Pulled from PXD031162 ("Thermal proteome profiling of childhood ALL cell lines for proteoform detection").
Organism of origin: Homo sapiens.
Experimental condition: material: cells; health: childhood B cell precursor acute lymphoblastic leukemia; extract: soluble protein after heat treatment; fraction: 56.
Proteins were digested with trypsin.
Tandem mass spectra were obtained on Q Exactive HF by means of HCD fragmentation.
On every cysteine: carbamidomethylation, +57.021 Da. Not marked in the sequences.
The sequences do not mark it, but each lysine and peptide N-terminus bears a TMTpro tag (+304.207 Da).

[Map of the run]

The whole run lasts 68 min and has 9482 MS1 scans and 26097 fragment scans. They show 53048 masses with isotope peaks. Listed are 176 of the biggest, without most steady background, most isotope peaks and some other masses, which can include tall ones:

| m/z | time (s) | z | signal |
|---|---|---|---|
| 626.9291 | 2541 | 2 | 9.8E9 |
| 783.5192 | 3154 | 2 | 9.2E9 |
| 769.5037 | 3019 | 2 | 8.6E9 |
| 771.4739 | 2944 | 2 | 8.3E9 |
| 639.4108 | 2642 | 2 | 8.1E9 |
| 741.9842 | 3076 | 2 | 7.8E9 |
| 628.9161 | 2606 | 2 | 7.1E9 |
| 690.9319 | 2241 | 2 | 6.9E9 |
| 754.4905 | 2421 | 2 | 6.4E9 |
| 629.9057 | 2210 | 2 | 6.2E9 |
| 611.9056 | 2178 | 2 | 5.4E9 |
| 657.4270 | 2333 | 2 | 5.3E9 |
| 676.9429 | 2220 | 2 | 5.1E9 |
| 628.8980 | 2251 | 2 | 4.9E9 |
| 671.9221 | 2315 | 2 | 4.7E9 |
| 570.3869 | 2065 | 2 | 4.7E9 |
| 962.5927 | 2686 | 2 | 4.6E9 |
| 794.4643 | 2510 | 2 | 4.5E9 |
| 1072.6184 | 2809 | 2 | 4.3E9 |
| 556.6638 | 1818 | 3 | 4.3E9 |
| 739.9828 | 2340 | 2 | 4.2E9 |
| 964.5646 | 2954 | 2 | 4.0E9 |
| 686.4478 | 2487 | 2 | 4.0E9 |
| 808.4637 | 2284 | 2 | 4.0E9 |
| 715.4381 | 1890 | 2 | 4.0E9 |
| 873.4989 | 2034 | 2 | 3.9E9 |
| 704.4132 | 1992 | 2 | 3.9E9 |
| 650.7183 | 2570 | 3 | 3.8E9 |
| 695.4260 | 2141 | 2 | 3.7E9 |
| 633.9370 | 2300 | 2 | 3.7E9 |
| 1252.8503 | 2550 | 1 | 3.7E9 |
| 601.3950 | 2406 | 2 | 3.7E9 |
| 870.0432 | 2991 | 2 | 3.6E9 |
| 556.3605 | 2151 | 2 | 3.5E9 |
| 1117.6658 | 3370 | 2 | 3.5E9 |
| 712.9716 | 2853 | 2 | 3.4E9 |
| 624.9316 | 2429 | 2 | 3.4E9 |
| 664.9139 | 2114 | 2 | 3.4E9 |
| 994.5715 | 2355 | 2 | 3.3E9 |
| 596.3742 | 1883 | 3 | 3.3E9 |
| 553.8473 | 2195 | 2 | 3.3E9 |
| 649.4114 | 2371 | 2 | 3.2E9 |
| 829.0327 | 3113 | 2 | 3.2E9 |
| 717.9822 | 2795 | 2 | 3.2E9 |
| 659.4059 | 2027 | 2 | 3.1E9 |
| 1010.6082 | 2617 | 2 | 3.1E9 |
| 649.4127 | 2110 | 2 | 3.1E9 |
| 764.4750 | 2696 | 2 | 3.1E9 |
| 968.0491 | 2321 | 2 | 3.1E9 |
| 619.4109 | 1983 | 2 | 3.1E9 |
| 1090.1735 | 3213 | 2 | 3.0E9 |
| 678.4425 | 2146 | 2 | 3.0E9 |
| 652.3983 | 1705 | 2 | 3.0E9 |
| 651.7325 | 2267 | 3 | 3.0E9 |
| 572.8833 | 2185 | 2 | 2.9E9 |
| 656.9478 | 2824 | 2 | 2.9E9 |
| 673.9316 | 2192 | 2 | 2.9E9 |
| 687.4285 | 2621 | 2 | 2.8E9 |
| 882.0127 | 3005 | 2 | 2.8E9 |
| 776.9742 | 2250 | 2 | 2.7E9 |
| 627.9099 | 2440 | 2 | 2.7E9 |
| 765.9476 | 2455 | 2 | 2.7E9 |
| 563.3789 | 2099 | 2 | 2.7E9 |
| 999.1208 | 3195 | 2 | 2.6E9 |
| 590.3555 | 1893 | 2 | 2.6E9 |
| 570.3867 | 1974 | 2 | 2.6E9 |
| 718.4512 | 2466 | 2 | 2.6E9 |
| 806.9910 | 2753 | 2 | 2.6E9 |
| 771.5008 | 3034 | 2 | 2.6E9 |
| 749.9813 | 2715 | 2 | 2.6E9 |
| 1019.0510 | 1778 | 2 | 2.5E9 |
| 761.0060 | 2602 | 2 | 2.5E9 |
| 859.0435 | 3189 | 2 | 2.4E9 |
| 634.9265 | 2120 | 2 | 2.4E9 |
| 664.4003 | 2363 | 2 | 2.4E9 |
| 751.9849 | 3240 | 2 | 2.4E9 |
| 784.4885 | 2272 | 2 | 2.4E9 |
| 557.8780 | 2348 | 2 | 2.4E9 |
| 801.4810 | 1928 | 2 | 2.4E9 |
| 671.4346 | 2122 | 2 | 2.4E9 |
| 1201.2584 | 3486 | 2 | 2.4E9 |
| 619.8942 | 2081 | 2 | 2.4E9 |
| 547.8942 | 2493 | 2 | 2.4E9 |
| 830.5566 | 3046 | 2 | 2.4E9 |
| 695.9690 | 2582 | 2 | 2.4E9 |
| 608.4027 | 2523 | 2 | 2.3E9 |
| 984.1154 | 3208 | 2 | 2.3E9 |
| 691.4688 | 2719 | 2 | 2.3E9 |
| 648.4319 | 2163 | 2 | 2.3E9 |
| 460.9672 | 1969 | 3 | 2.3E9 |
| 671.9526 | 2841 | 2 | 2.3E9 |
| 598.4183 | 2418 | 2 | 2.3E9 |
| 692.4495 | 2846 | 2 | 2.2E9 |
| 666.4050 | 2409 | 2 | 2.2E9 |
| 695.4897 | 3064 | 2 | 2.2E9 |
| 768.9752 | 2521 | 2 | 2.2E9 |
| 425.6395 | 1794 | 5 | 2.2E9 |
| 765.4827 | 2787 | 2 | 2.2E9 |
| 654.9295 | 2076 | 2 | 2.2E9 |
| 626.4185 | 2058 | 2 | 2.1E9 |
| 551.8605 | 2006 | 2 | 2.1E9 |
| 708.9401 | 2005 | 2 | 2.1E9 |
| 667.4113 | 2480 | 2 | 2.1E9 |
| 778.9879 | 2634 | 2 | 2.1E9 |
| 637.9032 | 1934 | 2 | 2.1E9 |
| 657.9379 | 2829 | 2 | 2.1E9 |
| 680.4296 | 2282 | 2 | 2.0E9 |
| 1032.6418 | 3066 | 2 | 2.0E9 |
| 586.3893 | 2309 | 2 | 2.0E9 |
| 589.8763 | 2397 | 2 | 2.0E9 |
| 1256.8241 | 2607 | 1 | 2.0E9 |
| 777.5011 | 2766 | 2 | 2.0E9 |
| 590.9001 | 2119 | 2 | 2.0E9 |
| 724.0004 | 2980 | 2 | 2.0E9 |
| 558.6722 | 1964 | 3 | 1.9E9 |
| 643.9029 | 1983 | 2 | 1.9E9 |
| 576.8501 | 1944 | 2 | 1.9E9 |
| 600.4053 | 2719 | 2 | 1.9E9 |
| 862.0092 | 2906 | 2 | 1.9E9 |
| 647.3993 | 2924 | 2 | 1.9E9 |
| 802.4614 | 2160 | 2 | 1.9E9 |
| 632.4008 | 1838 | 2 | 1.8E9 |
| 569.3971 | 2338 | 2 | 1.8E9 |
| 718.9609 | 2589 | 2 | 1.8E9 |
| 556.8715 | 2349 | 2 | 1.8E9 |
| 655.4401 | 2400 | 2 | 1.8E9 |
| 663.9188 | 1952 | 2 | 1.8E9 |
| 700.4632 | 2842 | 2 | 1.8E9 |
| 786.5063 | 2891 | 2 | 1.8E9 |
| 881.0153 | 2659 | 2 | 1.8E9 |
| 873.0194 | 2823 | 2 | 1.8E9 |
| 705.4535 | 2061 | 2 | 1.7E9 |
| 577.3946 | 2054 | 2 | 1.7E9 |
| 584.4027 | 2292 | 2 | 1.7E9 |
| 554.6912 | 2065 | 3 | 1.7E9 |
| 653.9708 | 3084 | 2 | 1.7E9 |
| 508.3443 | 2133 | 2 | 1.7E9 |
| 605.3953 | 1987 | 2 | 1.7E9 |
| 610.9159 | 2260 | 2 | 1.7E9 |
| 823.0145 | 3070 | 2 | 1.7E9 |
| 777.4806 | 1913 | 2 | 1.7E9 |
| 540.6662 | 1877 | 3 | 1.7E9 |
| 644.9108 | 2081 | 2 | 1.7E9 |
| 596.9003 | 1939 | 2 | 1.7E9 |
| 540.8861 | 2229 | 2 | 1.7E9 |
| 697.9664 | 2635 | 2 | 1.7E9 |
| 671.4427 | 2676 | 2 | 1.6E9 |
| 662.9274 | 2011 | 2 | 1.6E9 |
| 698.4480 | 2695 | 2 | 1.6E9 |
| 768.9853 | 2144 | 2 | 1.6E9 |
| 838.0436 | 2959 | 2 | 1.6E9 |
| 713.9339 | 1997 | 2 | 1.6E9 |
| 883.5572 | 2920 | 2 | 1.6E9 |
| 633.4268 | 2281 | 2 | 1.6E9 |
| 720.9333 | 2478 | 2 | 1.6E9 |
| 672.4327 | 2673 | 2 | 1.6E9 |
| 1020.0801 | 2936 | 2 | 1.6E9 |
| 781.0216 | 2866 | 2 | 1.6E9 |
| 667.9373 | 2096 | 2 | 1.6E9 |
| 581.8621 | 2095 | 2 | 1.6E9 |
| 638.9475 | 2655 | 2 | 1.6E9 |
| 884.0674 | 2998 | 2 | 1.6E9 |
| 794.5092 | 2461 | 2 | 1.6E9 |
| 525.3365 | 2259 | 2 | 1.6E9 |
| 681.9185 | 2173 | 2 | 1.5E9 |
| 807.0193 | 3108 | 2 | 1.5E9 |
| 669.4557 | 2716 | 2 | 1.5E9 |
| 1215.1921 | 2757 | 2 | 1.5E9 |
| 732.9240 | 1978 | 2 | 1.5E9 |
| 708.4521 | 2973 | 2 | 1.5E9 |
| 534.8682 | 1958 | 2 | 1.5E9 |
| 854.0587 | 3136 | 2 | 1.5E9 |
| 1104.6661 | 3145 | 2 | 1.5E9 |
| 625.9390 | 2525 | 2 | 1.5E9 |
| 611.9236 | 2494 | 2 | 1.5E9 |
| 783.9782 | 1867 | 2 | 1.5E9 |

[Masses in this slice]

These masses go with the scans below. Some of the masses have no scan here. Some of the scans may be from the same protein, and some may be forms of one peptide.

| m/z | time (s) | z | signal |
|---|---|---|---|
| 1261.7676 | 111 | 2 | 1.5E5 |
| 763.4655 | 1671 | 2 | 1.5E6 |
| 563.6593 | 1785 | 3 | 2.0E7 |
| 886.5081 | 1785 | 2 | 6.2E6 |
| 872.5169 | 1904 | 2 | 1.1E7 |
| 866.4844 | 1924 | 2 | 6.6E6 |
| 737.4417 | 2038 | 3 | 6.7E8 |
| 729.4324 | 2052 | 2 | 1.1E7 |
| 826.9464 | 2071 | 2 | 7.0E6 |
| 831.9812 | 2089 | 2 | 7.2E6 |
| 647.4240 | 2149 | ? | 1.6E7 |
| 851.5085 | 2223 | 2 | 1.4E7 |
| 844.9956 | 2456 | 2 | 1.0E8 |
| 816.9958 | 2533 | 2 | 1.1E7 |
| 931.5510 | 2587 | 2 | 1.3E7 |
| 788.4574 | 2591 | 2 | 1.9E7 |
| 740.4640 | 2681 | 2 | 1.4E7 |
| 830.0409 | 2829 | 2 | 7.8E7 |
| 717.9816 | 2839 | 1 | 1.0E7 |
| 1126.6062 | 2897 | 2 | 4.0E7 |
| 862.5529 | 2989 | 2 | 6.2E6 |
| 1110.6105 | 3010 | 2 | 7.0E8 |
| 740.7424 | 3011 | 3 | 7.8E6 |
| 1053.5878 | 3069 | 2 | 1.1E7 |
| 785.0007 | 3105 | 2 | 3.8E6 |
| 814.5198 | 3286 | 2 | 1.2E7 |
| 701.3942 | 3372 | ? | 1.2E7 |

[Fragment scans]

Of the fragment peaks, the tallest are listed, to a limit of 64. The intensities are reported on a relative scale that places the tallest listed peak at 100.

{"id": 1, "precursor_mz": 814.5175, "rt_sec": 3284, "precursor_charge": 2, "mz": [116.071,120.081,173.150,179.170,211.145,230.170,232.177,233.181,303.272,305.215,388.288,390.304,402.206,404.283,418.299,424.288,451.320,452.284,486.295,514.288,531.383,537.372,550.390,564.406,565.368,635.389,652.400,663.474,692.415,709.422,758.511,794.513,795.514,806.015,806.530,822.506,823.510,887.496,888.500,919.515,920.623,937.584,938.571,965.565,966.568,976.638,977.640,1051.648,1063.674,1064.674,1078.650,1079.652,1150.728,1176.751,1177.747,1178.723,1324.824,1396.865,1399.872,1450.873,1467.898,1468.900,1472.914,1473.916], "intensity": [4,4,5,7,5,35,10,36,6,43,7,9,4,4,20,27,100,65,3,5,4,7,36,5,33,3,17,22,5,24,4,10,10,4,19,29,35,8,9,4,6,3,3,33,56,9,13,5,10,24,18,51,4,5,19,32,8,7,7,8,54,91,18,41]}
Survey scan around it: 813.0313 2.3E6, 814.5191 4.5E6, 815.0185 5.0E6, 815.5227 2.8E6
Best match: FLSGLE(me)LVK
Confidence: 90%
Peak identities: 451.32 (y1) | 452.28 (b1) | 305.22 (tag ion) | 550.39 (y2) | 965.57 (b6) | 565.37 (b2) | 822.51 (b5) | 424.29 (a1) | 709.42 (b4) | 663.47 (y3) | 806.53 (y4) | 1078.65 (b7) | 652.40 (b3) | 795.51 (a5 isotope) | 794.51 (a5) | 1063.67 (y7) | 976.64 (y6) | 537.37 (a2) | 1176.75 (y8) | 120.08 (immonium F)

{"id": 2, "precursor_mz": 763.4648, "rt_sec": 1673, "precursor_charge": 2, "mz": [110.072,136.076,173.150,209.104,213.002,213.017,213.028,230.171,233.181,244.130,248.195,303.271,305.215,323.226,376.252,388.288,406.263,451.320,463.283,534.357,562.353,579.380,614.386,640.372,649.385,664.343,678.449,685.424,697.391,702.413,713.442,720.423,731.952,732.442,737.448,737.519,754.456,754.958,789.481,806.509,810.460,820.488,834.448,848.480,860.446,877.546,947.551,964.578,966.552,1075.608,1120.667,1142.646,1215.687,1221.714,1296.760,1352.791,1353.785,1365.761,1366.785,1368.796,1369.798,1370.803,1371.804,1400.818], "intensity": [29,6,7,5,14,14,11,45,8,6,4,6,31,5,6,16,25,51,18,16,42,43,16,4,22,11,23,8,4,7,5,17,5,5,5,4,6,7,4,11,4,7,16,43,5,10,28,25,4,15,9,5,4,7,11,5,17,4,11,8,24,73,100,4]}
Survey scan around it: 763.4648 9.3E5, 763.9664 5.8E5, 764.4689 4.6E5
Best match: TGVSAQVQK
Confidence: 99%
Peak identities: 451.32 (y1) | 579.38 (y2) | 848.48 (b6) | 562.35 (b3) | 305.22 (tag ion) | 947.55 (b7) | 964.58 (y6) | 406.26 (b1) | 678.45 (y3) | 649.39 (b4) | 463.28 (b2) | 720.42 (b5) | 534.36 (a3) | 1075.61 (b8) | 806.51 (y4) | 877.55 (y5) | 1120.67 (y8) | 754.96 (prec-NH3^2+) | 820.49 (a6) | 702.41 (b5-H2O) | 244.13 (internal GVS) | 754.46 (prec-H2O^2+) | 789.48 (y4-NH3)

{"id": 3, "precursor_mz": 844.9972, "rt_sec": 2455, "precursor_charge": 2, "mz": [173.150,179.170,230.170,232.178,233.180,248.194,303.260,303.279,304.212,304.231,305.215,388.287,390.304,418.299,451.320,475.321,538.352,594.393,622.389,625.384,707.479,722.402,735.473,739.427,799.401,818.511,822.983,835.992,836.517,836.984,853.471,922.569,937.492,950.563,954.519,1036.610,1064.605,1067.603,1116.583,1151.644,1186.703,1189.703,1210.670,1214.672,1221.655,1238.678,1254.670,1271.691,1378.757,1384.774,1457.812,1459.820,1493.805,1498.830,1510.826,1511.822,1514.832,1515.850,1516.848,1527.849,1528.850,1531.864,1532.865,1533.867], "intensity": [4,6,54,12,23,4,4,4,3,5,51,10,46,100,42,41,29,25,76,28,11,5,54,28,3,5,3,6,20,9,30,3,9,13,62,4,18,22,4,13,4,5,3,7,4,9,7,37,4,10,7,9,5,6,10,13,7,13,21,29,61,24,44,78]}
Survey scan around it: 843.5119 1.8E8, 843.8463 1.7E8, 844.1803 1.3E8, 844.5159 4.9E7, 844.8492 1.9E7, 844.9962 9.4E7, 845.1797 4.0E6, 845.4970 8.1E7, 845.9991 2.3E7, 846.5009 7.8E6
Best match: LGFITNNSSK
Confidence: 99%
Peak identities: 418.30 (b1) | 622.39 (b3) | 954.52 (y6) | 735.47 (b4) | 305.22 (tag ion) | 390.30 (a1) | 451.32 (y1) | 475.32 (b2) | 1271.69 (y9) | 853.47 (y5) | 538.35 (y2) | 739.43 (y4) | 625.38 (y3) | 594.39 (a3) | 1067.60 (y7) | 836.52 (b5) | 1064.61 (b7) | 950.56 (b6) | 1151.64 (b8) | 707.48 (a4) | 937.49 (y6-NH3) | 1238.68 (b9) | 1214.67 (y8) | 1254.67 (y9-NH3) | 835.99 (prec-H2O^2+) | 722.40 (y4-NH3) | 818.51 (b5-H2O) | 1221.66 (b9-NH3) | 1036.61 (a7) | 1210.67 (a9) | 922.57 (a6)

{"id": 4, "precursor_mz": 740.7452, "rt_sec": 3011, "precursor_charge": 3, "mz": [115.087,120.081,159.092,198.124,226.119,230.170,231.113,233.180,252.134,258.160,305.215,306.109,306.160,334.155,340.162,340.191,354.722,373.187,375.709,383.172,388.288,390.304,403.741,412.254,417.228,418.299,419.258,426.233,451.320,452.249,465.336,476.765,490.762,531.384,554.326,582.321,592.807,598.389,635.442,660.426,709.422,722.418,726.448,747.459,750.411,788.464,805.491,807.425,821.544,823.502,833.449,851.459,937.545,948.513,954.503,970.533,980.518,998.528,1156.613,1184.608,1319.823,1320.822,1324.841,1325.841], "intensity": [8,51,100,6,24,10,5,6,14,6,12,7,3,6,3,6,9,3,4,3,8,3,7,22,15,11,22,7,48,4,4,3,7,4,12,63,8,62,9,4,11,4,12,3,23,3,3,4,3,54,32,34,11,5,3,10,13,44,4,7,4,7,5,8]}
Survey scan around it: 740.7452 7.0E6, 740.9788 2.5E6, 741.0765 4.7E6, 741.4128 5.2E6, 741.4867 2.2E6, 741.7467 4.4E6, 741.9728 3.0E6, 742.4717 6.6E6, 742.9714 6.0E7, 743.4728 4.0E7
Best match: NYPATFWVNPQFK
Confidence: 99%
Peak identities: 159.09 (immonium W) | 582.32 (b2) | 598.39 (y2) | 823.50 (y4) | 120.08 (immonium F) | 451.32 (y1) | 998.53 (b6) | 851.46 (b5) | 833.45 (b5-H2O) | 226.12 (internal PQ) | 750.41 (b4) | 419.26 (b1) | 412.25 (y4^2+) | 980.52 (b6-H2O) | 554.33 (a2) | 305.22 (tag ion) | 726.45 (y3) | 937.55 (y5) | 709.42 (y3-NH3) | 970.53 (a6) | 1184.61 (b7) | 403.74 (y4-NH3^2+) | 198.12 (internal PQ-CO) | 334.16 (internal FW) | 1156.61 (a7) | 722.42 (a4) | 373.19 (internal PQF) | 805.49 (y4-H2O) | 306.16 (internal FW-CO) | 340.16 (internal NPQ)

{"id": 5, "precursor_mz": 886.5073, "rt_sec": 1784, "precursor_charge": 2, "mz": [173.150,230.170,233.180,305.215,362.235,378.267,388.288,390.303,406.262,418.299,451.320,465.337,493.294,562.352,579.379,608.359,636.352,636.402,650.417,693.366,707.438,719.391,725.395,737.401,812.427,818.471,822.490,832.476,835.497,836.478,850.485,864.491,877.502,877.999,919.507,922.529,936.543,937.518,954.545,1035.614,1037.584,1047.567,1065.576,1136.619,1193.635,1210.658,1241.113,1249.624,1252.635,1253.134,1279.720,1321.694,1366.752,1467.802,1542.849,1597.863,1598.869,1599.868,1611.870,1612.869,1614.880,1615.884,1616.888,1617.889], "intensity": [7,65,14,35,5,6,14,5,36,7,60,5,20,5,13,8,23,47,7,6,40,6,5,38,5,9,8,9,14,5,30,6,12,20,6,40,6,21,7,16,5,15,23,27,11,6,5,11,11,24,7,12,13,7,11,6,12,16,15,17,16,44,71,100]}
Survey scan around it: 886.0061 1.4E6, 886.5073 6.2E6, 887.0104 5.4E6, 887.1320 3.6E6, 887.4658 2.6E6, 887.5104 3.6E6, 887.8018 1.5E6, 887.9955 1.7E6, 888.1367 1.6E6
Best match: TSE(me)TLSQAGQK
Confidence: 90%
Peak identities: 451.32 (y1) | 636.40 (y3) | 707.44 (y4) | 922.53 (y6) | 737.40 (b4) | 406.26 (b1) | 305.22 (tag ion) | 850.49 (b5) | 1136.62 (b8) | 636.35 (b3) | 1065.58 (b7) | 937.52 (b6) | 493.29 (b2) | 878.00 (prec-NH3^2+) | 1035.61 (y7) | 1047.57 (b7-H2O) | 835.50 (y5) | 1366.75 (y10) | 579.38 (y2) | 877.50 (prec-H2O^2+) | 1321.69 (b10) | 1193.64 (b9) | 832.48 (b5-H2O) | 818.47 (y5-NH3) | 608.36 (a3) | 822.49 (a5) | 1279.72 (y9) | 378.27 (a1) | 919.51 (b6-H2O) | 719.39 (b4-H2O) | 562.35 (y2-NH3) | 1037.58 (a7)

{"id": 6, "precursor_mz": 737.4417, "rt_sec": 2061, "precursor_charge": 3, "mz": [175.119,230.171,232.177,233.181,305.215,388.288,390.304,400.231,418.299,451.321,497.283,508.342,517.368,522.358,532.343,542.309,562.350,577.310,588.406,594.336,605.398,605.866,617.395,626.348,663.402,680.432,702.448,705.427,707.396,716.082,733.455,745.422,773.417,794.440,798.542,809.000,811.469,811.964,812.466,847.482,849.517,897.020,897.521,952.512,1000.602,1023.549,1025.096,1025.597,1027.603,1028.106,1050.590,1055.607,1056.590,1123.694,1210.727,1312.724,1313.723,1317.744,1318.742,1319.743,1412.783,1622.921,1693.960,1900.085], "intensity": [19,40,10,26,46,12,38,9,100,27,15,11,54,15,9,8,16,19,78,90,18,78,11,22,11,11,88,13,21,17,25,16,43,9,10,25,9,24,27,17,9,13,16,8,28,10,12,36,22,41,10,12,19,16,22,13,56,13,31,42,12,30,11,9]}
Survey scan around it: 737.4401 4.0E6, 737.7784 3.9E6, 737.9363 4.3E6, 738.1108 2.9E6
Best match: IVAPISDSPKPPPQR
Confidence: 99%
Peak identities: 418.30 (b1) | 594.34 (y5) | 588.41 (b3) | 605.87 (y8^2+) | 517.37 (b2) | 305.22 (tag ion) | 390.30 (a1) | 1622.92 (y12) | 1000.60 (b7) | 812.47 (y12^2+ isotope) | 809.00 (b10^2+) | 811.96 (y12^2+) | 1210.73 (y8) | 577.31 (y5-NH3) | 175.12 (y1) | 847.48 (y13^2+) | 1123.69 (y7) | 562.35 (y7^2+) | 897.52 (y14^2+ isotope) | 497.28 (y4) | 897.02 (y14^2+) | 1412.78 (y10) | 617.40 (internal SPK) | 1693.96 (y13) | 798.54 (b5) | 400.23 (y3)

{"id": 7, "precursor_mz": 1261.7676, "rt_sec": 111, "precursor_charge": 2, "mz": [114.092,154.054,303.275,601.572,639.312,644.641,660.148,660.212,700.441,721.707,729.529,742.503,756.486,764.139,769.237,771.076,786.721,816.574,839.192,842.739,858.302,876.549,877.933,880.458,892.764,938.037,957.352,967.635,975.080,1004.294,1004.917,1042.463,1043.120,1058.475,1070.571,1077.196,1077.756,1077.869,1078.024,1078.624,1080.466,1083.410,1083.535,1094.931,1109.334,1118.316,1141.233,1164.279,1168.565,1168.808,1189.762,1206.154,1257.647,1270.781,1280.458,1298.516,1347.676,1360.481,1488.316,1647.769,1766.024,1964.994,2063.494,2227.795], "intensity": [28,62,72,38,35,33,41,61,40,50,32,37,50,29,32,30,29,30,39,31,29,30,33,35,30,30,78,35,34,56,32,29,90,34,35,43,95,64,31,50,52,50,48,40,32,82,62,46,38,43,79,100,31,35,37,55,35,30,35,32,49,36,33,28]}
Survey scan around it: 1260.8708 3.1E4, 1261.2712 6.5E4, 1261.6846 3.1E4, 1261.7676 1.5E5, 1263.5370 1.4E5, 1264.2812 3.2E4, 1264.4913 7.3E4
Best match: unidentified

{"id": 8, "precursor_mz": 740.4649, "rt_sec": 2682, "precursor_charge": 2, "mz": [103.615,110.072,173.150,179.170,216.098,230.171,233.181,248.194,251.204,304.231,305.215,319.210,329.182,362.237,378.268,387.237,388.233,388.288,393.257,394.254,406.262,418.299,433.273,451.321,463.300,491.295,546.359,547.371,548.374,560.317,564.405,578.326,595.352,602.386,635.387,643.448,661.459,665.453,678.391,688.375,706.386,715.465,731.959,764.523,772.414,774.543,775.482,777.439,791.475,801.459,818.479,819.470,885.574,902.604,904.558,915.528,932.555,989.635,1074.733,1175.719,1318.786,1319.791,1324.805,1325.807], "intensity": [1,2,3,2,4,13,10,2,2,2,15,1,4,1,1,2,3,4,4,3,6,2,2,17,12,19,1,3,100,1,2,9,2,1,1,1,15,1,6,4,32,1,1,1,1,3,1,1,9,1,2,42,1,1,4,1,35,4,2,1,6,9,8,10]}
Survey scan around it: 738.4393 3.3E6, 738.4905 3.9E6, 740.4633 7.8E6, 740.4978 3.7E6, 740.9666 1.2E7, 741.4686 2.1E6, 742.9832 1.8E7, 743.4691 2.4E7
Best match: WSQIIPK
Confidence: 99%
Peak identities: 548.37 (y2) | 819.47 (b4) | 932.56 (b5) | 706.39 (b3) | 491.30 (b1) | 451.32 (y1) | 305.22 (tag ion) | 661.46 (y3) | 463.30 (a1) | 791.48 (a4) | 578.33 (b2) | 678.39 (a3) | 989.64 (y6) | 688.38 (b3-H2O) | 904.56 (a5) | 329.18 (internal SQI) | 216.10 (internal SQ) | 774.54 (y4) | 643.45 (y3-H2O) | 560.32 (b2-H2O) | 902.60 (y5) | 801.46 (b4-H2O) | 885.57 (y5-NH3) | 915.53 (b5-NH3)
Likely interfering peptide: TPVIVTLK [z=2] - 564.41 (y2) | 602.39 (b3) | 665.45 (y3) | 715.47 (b4) | 764.52 (y4)

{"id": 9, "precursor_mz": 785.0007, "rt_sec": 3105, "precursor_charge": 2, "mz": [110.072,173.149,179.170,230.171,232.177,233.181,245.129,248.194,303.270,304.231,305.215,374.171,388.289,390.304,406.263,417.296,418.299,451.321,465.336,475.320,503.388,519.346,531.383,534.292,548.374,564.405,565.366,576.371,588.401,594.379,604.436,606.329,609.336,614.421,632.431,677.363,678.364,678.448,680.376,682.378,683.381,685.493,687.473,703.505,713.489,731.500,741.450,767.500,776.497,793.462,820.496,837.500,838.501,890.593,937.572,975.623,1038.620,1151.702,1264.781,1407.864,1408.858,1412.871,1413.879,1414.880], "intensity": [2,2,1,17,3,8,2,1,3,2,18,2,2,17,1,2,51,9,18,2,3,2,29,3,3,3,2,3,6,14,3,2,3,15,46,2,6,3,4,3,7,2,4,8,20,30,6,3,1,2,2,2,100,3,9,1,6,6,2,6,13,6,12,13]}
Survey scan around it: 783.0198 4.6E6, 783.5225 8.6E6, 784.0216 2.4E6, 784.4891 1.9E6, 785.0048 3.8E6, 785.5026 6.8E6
Best match: LLTVPFE(me)K
Confidence: 90%
Peak identities: 838.50 (y4) | 418.30 (b1) | 632.43 (b3) | 731.50 (b4) | 531.38 (b2) | 713.49 (b4-H2O) | 305.22 (tag ion) | 390.30 (a1) | 614.42 (b3-H2O) | 594.38 (y2) | 451.32 (y1) | 937.57 (y5) | 703.51 (a4) | 1151.70 (y7) | 741.45 (y3) | 1038.62 (y6) | 604.44 (a3) | 503.39 (a2) | 576.37 (y2-H2O) | 245.13 (internal PF) | 820.50 (y4-H2O) | 975.62 (b6)

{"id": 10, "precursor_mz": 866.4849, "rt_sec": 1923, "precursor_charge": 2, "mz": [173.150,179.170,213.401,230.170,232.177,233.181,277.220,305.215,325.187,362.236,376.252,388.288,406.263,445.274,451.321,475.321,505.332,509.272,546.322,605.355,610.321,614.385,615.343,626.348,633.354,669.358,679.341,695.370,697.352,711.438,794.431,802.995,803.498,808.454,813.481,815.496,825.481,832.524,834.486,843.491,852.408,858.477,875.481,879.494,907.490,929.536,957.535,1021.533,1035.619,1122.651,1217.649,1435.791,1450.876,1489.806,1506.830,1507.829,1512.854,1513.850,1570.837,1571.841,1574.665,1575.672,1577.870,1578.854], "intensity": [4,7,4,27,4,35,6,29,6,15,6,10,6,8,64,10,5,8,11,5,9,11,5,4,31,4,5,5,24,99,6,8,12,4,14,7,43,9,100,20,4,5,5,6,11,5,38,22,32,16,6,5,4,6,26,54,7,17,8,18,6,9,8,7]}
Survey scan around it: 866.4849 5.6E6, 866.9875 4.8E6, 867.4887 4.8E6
Best match: GM(ox)TSPINPYK
Confidence: 99%
Peak identities: 834.49 (prec-CH4SO^2+) | 711.44 (y3) | 451.32 (y1) | 825.48 (y4) | 957.54 (b7-CH4SO) | 1035.62 (y6) | 633.35 (b4-CH4SO) | 305.22 (tag ion) | 697.35 (b4) | 1021.53 (b7) | 843.49 (b6-CH4SO) | 1122.65 (y7) | 362.24 (b1) | 907.49 (b6) | 546.32 (b3-CH4SO) | 614.39 (y2) | 610.32 (b3) | 509.27 (b2) | 445.27 (b2-CH4SO) | 325.19 (internal PIN) | 879.49 (a6) | 1217.65 (b9-CH4SO) | 679.34 (b4-H2O) | 669.36 (a4) | 808.45 (y4-NH3)

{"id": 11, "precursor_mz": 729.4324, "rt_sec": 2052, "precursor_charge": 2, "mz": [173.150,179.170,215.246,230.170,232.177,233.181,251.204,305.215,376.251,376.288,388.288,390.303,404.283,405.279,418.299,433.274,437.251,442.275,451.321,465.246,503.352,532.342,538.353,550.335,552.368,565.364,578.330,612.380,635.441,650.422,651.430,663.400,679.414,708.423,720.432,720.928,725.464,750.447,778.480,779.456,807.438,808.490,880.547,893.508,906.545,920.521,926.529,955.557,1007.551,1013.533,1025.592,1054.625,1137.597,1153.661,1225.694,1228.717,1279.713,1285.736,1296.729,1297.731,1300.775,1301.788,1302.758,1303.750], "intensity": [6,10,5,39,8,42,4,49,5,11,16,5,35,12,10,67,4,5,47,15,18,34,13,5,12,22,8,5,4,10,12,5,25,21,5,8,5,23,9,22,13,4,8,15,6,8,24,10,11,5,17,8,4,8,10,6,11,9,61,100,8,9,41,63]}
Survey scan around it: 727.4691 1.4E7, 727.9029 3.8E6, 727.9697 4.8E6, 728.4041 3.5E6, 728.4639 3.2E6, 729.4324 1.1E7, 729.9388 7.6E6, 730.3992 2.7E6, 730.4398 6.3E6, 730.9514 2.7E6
Best match: AGVFVDNK
Confidence: 99%
Peak identities: 433.27 (b2) | 305.22 (tag ion) | 451.32 (y1) | 532.34 (b3) | 679.41 (b4) | 926.53 (y5) | 565.36 (y2) | 779.46 (y4) | 1025.59 (y6) | 893.51 (b6) | 405.28 (a2) | 1007.55 (b7) | 778.48 (b5) | 720.93 (prec-NH3^2+) | 376.25 (b1) | 720.43 (prec-H2O^2+)

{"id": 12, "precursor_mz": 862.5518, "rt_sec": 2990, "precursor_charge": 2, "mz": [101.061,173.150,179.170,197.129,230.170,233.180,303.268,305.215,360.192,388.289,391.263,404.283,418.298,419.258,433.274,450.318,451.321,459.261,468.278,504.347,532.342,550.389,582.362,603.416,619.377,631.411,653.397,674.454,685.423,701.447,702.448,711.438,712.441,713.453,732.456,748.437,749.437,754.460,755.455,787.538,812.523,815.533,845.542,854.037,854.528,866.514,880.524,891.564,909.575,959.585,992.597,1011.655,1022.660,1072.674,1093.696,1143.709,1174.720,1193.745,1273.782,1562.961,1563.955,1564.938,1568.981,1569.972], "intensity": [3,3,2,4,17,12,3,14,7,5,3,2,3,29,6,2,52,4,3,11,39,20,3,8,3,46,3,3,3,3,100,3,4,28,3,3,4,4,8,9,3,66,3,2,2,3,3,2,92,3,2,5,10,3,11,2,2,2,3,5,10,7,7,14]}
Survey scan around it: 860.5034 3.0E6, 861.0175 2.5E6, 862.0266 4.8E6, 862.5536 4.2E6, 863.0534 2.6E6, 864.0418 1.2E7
Best match: NLVAIPVYVK
Confidence: 99%
Peak identities: 702.45 (b4) | 909.58 (y5) | 815.53 (b5) | 451.32 (y1) | 631.41 (b3) | 532.34 (b2) | 419.26 (b1) | 713.45 (y3) | 550.39 (y2) | 305.22 (tag ion) | 504.35 (a2) | 1093.70 (y7) | 1022.66 (y6) | 787.54 (a5) | 603.42 (a3) | 360.19 (internal PVY) | 1011.66 (b7) | 197.13 (internal PV) | 459.26 (internal PVYV) | 391.26 (a1) | 674.45 (a4) | 812.52 (y4) | 685.42 (b4-NH3) | 1273.78 (b9) | 1174.72 (b8) | 854.04 (prec-NH3^2+)

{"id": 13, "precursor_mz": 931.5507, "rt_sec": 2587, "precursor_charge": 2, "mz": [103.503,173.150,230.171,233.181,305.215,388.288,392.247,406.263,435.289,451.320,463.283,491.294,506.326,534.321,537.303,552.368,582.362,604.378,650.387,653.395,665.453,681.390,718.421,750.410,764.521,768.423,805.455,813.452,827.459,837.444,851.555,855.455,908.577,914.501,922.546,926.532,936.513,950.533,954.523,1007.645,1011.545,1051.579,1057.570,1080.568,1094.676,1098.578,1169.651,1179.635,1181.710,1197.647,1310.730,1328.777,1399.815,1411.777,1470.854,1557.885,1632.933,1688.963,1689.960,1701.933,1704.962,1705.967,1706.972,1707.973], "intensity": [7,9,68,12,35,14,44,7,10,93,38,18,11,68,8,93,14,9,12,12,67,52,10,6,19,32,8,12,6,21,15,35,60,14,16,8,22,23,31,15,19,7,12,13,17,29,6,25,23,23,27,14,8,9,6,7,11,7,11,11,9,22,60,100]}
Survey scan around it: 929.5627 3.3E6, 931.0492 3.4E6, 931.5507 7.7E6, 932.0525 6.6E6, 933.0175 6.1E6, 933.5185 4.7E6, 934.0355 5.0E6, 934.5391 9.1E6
Best match: SAAFSSVGSVITK
Confidence: 99%
Peak identities: 451.32 (y1) | 552.37 (y2) | 534.32 (b3) | 665.45 (y3) | 908.58 (y6) | 681.39 (b4) | 392.25 (b1) | 463.28 (b2) | 305.22 (tag ion) | 855.46 (b6) | 768.42 (b5) | 954.52 (b7) | 1098.58 (b9) | 1310.73 (b11) | 1179.64 (b10-H2O) | 1181.71 (y9) | 1197.65 (b10) | 936.51 (b7-H2O) | 837.44 (b6-H2O) | 764.52 (y4) | 1011.55 (b8) | 1094.68 (y8) | 922.55 (prec-H2O^2+) | 851.56 (y5) | 1007.65 (y7) | 1328.78 (y10) | 1080.57 (b9-H2O) | 653.40 (a4) | 506.33 (a3) | 435.29 (a2) | 1411.78 (b12) | 1399.82 (y11) | 926.53 (a7) | 1470.85 (y12) | 827.46 (a6) | 750.41 (b5-H2O) | 1169.65 (a10)

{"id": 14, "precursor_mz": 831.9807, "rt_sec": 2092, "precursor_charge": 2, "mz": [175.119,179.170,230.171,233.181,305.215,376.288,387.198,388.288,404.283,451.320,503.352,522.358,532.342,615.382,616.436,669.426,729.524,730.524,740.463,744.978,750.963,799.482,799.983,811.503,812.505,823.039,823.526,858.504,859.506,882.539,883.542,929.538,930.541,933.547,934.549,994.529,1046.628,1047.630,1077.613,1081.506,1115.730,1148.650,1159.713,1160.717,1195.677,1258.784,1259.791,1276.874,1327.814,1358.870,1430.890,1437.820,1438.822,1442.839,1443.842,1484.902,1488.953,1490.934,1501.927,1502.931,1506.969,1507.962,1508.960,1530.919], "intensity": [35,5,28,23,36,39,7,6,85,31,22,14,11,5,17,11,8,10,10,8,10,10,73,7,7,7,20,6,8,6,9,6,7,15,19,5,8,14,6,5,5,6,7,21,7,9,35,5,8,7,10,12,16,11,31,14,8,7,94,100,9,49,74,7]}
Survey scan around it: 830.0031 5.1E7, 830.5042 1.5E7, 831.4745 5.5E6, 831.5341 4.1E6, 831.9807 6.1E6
Best match: VQM(ox)TAAAFAK at M+1
Confidence: 99%
Peak identities: 404.28 (b1) | 799.98 (prec-CH4SO^2+ isotope) | 376.29 (a1) | 305.22 (tag ion) | 451.32 (y1) | 522.36 (y2) | 532.34 (b2) | 669.43 (y3) | 799.48 (prec-CH4SO^2+) | 740.46 (y4) | 883.54 (y6 isotope) | 859.51 (b6-CH4SO isotope) | 812.51 (y5 isotope) | 930.54 (b7-CH4SO isotope) | 811.50 (y5) | 882.54 (y6) | 858.50 (b6-CH4SO) | 929.54 (b7-CH4SO) | 615.38 (b3-CH4SO)

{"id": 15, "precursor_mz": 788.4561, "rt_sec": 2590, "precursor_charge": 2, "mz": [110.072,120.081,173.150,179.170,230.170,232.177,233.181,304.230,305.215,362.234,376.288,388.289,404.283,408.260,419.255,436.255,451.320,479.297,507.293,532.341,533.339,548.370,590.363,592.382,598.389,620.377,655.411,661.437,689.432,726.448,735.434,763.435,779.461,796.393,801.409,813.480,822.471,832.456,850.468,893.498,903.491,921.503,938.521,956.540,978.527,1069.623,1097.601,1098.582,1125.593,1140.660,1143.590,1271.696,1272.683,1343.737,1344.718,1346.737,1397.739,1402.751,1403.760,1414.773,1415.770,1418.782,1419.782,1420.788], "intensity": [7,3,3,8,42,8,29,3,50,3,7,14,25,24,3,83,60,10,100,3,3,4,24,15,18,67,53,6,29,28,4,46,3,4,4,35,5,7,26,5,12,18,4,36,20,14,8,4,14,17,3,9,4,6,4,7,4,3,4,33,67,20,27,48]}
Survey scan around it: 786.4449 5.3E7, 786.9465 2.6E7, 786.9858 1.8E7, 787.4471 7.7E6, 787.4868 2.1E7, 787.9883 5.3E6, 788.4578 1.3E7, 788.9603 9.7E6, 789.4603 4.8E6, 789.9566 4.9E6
Best match: MAIE(me)SAGFK
Confidence: 90%
Peak identities: 507.29 (b2) | 436.26 (b1) | 620.38 (b3) | 451.32 (y1) | 655.41 (y3) | 305.22 (tag ion) | 763.44 (b4) | 956.54 (y6) | 813.48 (y5) | 726.45 (y4) | 850.47 (b5) | 408.26 (a1) | 978.53 (b7) | 598.39 (y2) | 921.50 (b6) | 1140.66 (y8) | 592.38 (a3) | 1069.62 (y7) | 1125.59 (b8) | 903.49 (b6-H2O) | 479.30 (a2) | 1097.60 (a8) | 832.46 (b5-H2O) | 822.47 (a5) | 938.52 (y6-H2O) | 120.08 (immonium F)

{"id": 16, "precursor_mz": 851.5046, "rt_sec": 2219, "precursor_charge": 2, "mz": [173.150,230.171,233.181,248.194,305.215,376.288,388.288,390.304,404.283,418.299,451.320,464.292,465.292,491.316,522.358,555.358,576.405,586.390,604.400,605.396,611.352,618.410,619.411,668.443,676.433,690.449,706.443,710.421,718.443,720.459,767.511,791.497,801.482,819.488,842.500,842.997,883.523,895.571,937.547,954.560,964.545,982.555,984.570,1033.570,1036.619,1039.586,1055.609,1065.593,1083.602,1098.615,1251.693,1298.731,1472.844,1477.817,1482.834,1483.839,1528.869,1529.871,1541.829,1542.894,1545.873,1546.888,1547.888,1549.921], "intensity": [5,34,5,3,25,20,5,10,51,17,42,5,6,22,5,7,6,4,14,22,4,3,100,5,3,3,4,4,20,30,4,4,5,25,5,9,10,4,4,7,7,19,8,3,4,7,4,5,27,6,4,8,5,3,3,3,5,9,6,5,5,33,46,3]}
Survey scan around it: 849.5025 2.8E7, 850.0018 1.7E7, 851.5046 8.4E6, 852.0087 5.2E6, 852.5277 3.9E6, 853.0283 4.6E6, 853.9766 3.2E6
Best match: VSLNTYTPAK
Confidence: 99%
Peak identities: 619.41 (y3) | 404.28 (b1) | 451.32 (y1) | 720.46 (y4) | 1083.60 (b7) | 819.49 (b5) | 305.22 (tag ion) | 491.32 (b2) | 718.44 (b4) | 376.29 (a1) | 982.56 (b6) | 604.40 (b3) | 883.52 (y5) | 843.00 (prec-NH3^2+) | 984.57 (y6) | 1298.73 (y9) | 954.56 (a6) | 964.55 (b6-H2O) | 1098.62 (y7) | 576.41 (a3) | 522.36 (y2) | 1065.59 (b7-H2O) | 842.50 (prec-H2O^2+) | 801.48 (b5-H2O) | 1251.69 (b9) | 791.50 (a5) | 586.39 (b3-H2O) | 1055.61 (a7) | 690.45 (a4)

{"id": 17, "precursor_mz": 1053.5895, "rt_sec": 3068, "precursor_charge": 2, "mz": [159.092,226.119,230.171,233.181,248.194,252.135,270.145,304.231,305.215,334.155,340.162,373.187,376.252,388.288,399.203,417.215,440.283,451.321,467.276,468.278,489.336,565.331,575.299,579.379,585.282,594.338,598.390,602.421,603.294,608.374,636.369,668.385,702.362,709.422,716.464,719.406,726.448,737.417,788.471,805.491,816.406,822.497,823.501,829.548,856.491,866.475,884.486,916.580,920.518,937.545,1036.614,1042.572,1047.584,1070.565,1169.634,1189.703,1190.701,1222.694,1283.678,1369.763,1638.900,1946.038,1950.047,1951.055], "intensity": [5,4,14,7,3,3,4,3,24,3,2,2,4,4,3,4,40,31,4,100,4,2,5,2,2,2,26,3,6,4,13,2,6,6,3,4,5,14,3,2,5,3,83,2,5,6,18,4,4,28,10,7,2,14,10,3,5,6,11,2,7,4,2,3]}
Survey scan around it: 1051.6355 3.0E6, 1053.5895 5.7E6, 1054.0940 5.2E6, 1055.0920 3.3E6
Against scan 4, this peptide measures about 114.05 Da lighter. Shared peaks include that scan's y1, y2, y3, y4 and y5. Moved by the same mass: scan 4's b2 to 468.28 (b1 here), b4 to 636.37 (b3 here), b5 to 737.42 (b4 here), b6 to 884.49 (b5 here), b7 to 1070.57 (b6 here).
Best match: YPATFWVNPQFK
Confidence: 99%
Peak identities: 468.28 (b1) | 823.50 (y4) | 440.28 (a1) | 451.32 (y1) | 937.55 (y5) | 598.39 (y2) | 305.22 (tag ion) | 884.49 (b5) | 737.42 (b4) | 1070.57 (b6) | 636.37 (b3) | 1283.68 (b8) | 1169.63 (b7) | 1036.61 (y6) | 1042.57 (a6) | 1638.90 (y11) | 702.36 (internal PATFWV) | 603.29 (internal PATFW) | 1222.69 (y7) | 866.48 (b5-H2O) | 709.42 (y3-NH3) | 159.09 (immonium W) | 726.45 (y3) | 856.49 (a5) | 920.52 (y5-NH3) | 608.37 (a3) | 417.22 (internal PATF) | 719.41 (b4-H2O) | 226.12 (internal PQ) | 270.15 (internal PAT) | 252.14 (internal PAT-H2O) | 334.16 (internal FW) | 373.19 (internal PQF) | 805.49 (y4-H2O) | 1369.76 (y8) | 340.16 (internal NPQ) | 565.33 (b2)

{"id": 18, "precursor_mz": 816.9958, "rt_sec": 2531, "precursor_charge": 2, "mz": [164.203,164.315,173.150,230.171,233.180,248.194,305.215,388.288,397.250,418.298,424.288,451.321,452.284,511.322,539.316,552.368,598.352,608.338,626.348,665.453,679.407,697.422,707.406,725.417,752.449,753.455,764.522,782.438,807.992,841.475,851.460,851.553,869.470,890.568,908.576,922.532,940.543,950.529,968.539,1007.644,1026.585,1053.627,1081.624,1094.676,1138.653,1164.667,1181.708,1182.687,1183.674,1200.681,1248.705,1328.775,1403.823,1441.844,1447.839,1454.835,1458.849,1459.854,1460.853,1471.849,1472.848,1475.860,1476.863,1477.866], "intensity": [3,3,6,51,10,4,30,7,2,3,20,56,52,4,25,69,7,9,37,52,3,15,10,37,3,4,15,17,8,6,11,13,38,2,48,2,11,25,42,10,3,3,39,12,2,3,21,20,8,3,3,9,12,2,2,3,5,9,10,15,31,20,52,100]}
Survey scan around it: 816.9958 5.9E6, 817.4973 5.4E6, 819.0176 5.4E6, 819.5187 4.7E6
Against scan 13, this peptide measures about 229.11 Da lighter. The peaks in common include scan 13's y2, y3, y4, y5, y6, y7, y8 and y9. Shifted by that mass: scan 13's b4 to 452.28 (b1 here), b5 to 539.32 (b2 here), b6 to 626.35 (b3 here), b7 to 725.42 (b4 here), b8 to 782.44 (b5 here).
Best match: FSSVGSVITK
Confidence: 99%
Peak identities: 552.37 (y2) | 451.32 (y1) | 452.28 (b1) | 665.45 (y3) | 908.58 (y6) | 968.54 (b7) | 1081.62 (b8) | 869.47 (b6) | 725.42 (b4) | 626.35 (b3) | 305.22 (tag ion) | 950.53 (b7-H2O) | 539.32 (b2) | 1181.71 (y9) | 424.29 (a1) | 782.44 (b5) | 697.42 (a4) | 764.52 (y4) | 851.55 (y5) | 1094.68 (y8) | 940.54 (a7) | 851.46 (b6-H2O) | 1007.64 (y7) | 707.41 (b4-H2O) | 608.34 (b3-H2O) | 807.99 (prec-H2O^2+) | 598.35 (a3) | 841.48 (a6) | 511.32 (a2) | 1053.63 (a8) | 1164.67 (b9-H2O) | 890.57 (y6-H2O)

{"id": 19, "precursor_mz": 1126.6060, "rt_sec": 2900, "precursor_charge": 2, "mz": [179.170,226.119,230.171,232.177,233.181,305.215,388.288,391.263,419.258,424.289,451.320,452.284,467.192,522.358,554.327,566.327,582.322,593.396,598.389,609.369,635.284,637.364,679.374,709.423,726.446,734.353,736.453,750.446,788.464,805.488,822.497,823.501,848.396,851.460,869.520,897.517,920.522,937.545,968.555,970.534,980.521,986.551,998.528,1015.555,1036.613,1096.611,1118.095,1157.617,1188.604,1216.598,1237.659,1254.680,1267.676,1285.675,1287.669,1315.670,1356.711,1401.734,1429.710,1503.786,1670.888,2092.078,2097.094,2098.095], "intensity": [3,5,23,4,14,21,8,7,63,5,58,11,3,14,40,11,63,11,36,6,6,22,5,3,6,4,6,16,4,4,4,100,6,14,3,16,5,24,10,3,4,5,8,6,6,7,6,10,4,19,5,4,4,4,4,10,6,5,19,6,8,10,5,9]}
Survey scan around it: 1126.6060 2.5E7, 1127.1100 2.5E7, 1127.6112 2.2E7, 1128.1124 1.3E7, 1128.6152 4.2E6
Compared with scan 4, the neutral mass is about 31.98 Da heavier. Recurring here: scan 4's b2, b5, b6, y1, y2, y3, y4 and y5. Moved by the same mass: that scan's b7 to 1216.60.
Best match: NYPATFW(diox)VNPQFK
Confidence: 90%
Peak identities: 823.50 (y4) | 419.26 (b1) | 582.32 (b2) | 451.32 (y1) | 554.33 (a2) | 598.39 (y2) | 937.55 (y5) | 305.22 (tag ion) | 1216.60 (b7) | 1429.71 (b9) | 851.46 (b5) | 1315.67 (b8) | 998.53 (b6) | 1670.89 (y11) | 391.26 (a1) | 726.45 (y3) | 1036.61 (y6) | 1118.10 (prec-NH3^2+) | 635.28 (internal PATFW(diox)) | 226.12 (internal PQ) | 1237.66 (y7-NH3) | 920.52 (y5-NH3) | 679.37 (b3) | 734.35 (internal PATFW(diox)V) | 1287.67 (a8) | 805.49 (y4-H2O) | 1188.60 (a7) | 1254.68 (y7) | 980.52 (b6-H2O) | 467.19 (internal TFW(diox)) | 709.42 (y3-NH3) | 970.53 (a6)

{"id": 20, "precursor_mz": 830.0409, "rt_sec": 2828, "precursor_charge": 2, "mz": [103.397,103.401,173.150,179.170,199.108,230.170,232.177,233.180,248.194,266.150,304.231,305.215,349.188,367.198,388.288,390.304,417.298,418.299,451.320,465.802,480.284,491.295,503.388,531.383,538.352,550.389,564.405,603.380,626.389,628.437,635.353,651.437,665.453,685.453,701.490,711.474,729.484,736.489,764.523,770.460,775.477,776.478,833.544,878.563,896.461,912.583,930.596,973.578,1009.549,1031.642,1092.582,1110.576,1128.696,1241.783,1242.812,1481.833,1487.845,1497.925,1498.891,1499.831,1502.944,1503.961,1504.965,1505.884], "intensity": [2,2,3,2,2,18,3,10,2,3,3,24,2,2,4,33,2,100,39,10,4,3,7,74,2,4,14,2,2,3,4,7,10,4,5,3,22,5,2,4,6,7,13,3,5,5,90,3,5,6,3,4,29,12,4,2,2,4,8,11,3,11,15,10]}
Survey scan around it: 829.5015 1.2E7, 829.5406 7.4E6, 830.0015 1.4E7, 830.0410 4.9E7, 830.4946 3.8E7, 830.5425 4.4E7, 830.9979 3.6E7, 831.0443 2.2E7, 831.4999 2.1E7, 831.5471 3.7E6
Best match: ILPTPPATLK
Confidence: 99%
Peak identities: 418.30 (b1) | 930.60 (y6) | 531.38 (b2) | 451.32 (y1) | 390.30 (a1) | 1128.70 (y8) | 305.22 (tag ion) | 729.48 (b4) | 564.41 (y2) | 833.54 (y5) | 1241.78 (y9) | 465.80 (y6^2+) | 665.45 (y3) | 503.39 (a2) | 1031.64 (y7) | 701.49 (a4) | 912.58 (y6-H2O) | 736.49 (y4) | 480.28 (internal PPATL) | 266.15 (internal PPA) | 711.47 (b4-H2O) | 628.44 (b3) | 367.20 (internal TPPA) | 199.11 (internal PT)
Likely interfering peptide: LGCFNLTVK [z=2] - 550.39 (y2) | 635.35 (b3) | 651.44 (y3) | 764.52 (y4) | 878.56 (y5) | 896.46 (b5) | 1009.55 (b6)

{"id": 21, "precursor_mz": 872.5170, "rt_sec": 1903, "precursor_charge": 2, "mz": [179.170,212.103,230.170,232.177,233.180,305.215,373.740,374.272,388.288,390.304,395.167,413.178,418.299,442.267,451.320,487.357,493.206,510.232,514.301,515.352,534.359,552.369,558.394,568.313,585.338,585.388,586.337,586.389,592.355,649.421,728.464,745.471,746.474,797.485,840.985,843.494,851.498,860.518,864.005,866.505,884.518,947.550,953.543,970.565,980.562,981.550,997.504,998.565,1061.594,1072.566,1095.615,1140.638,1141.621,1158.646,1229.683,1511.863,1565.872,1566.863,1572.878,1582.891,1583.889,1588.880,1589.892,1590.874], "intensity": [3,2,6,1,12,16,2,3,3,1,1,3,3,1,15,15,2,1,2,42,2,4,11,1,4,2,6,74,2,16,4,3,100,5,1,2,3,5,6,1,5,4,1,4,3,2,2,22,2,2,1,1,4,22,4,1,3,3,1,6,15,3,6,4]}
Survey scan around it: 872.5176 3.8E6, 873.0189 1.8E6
Best match: PLAPNSNPPTK
Confidence: 99%
Peak identities: 746.47 (y4) | 586.39 (b3) | 515.35 (b2) | 1158.65 (y8) | 998.57 (b7) | 649.42 (y3) | 305.22 (tag ion) | 487.36 (a2) | 451.32 (y1) | 558.39 (a3) | 864.01 (prec-NH3^2+) | 797.49 (b5) | 860.52 (y5) | 884.52 (b6) | 947.55 (y6) | 1141.62 (y8-NH3) | 728.46 (y4-H2O) | 970.57 (a7) | 1229.68 (y9) | 552.37 (y2) | 413.18 (internal PNSN) | 374.27 (a1) | 212.10 (internal PN) | 1061.59 (y7) | 534.36 (y2-H2O) | 843.49 (y5-NH3) | 1095.62 (b8) | 1140.64 (y8-H2O) | 510.23 (internal PNSNP) | 866.51 (b6-H2O)

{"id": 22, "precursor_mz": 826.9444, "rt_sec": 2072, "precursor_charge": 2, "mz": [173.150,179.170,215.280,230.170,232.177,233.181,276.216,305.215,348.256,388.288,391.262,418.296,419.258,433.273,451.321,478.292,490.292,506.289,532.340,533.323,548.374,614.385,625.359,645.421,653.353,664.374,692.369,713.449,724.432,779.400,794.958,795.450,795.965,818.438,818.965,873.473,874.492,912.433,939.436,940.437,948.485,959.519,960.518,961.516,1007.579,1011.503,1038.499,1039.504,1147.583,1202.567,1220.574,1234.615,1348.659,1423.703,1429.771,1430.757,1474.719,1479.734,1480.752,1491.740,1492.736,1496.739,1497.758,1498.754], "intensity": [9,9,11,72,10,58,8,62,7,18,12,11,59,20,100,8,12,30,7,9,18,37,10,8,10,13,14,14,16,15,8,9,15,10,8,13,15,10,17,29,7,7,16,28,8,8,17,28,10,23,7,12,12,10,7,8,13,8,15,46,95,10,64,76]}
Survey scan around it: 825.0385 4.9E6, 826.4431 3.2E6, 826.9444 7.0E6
Best match: NSWSCVYK at M+1
Confidence: 99%
Peak identities: 451.32 (y1) | 305.22 (tag ion) | 419.26 (b1) | 614.39 (y2) | 506.29 (b2) | 940.44 (b5 isotope) | 1039.50 (b6 isotope) | 961.52 (y5 isotope) | 939.44 (b5) | 1038.50 (b6) | 960.52 (y5) | 779.40 (b4) | 692.37 (b3) | 713.45 (y3) | 664.37 (a3) | 873.47 (y4) | 391.26 (a1) | 478.29 (a2)

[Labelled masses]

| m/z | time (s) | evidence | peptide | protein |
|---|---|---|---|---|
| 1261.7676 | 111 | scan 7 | not assigned | - |
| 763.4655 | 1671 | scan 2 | TGVSAQVQK | CAPN1 |
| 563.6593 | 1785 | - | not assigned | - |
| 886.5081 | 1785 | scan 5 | TSE(me)TLSQAGQK | TPD52 |
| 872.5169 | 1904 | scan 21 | PLAPNSNPPTK | ZEB2 |
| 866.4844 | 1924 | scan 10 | GM(ox)TSPINPYK | ZEB2 |
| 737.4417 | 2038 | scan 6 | IVAPISDSPKPPPQR | PGLS |
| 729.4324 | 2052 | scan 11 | AGVFVDNK | ZEB2 |
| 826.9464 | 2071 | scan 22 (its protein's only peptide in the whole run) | NSWSCVYK at M+1 | MKLN1 (rests on one peptide) |
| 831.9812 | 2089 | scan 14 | VQM(ox)TAAAFAK at M+1 | PPIP5K2 (or a close relative) |
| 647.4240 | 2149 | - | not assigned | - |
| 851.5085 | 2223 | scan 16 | VSLNTYTPAK | PPIP5K2 |
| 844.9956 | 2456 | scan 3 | LGFITNNSSK | PGP |
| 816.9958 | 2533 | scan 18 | FSSVGSVITK | TPD52 |
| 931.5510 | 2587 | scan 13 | SAAFSSVGSVITK | TPD52 |
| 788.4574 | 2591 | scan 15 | MAIE(me)SAGFK | CAPN1 |
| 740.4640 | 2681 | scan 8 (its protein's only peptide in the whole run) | WSQIIPK | MKLN1 (rests on one peptide) |
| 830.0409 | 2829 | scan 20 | ILPTPPATLK | PPIP5K2 |
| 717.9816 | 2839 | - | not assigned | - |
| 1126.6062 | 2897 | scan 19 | NYPATFW(diox)VNPQFK | CAPN1 |
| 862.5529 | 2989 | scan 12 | NLVAIPVYVK | AP3M1 (or a close relative) |
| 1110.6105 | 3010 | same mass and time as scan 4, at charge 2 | NYPATFWVNPQFK | CAPN1 |
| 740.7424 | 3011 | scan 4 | NYPATFWVNPQFK | CAPN1 |
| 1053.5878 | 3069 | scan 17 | YPATFWVNPQFK | CAPN1 |
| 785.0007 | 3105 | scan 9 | LLTVPFE(me)K | PGLS |
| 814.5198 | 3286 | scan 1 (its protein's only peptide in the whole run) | FLSGLE(me)LVK | TP53RK (rests on one peptide) |
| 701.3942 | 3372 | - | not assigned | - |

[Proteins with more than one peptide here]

- Scans 2, 4, 15, 17 and 19: 4 peptides of Calpain-1 catalytic subunit (CAPN1, P07384). These scans cover residues 12-20, 386-398 and 642-650 of its 714 residues.
- Scans 5, 13 and 18: 3 peptides of Tumor protein D52 (TPD52, P55327). These scans cover residues 139-149 and 151-163 of its 224 residues.
- Scans 6 and 9: 2 peptides of 6-phosphogluconolactonase (PGLS, O95336). These scans cover residues 171-185 and 247-254 of its 258 residues.
- Scans 8 and 22: 2 peptides of Muskelin (MKLN1, Q9UL63). These scans cover residues 251-257 and 556-563 of its 735 residues.
- Scans 10, 11 and 21: 3 peptides of Zinc finger E-box-binding homeobox 2 (ZEB2, O60315). These scans cover residues 625-632, 644-653 and 714-724 of its 1214 residues.
- Scans 14, 16 and 20: 3 peptides of Inositol hexakisphosphate and diphosphoinositol-pentakisphosphate kinase 2 (PPIP5K2, O43314). These scans cover residues 570-579 and 1179-1198 of its 1243 residues. 1 of the peptides could also come from a close relative.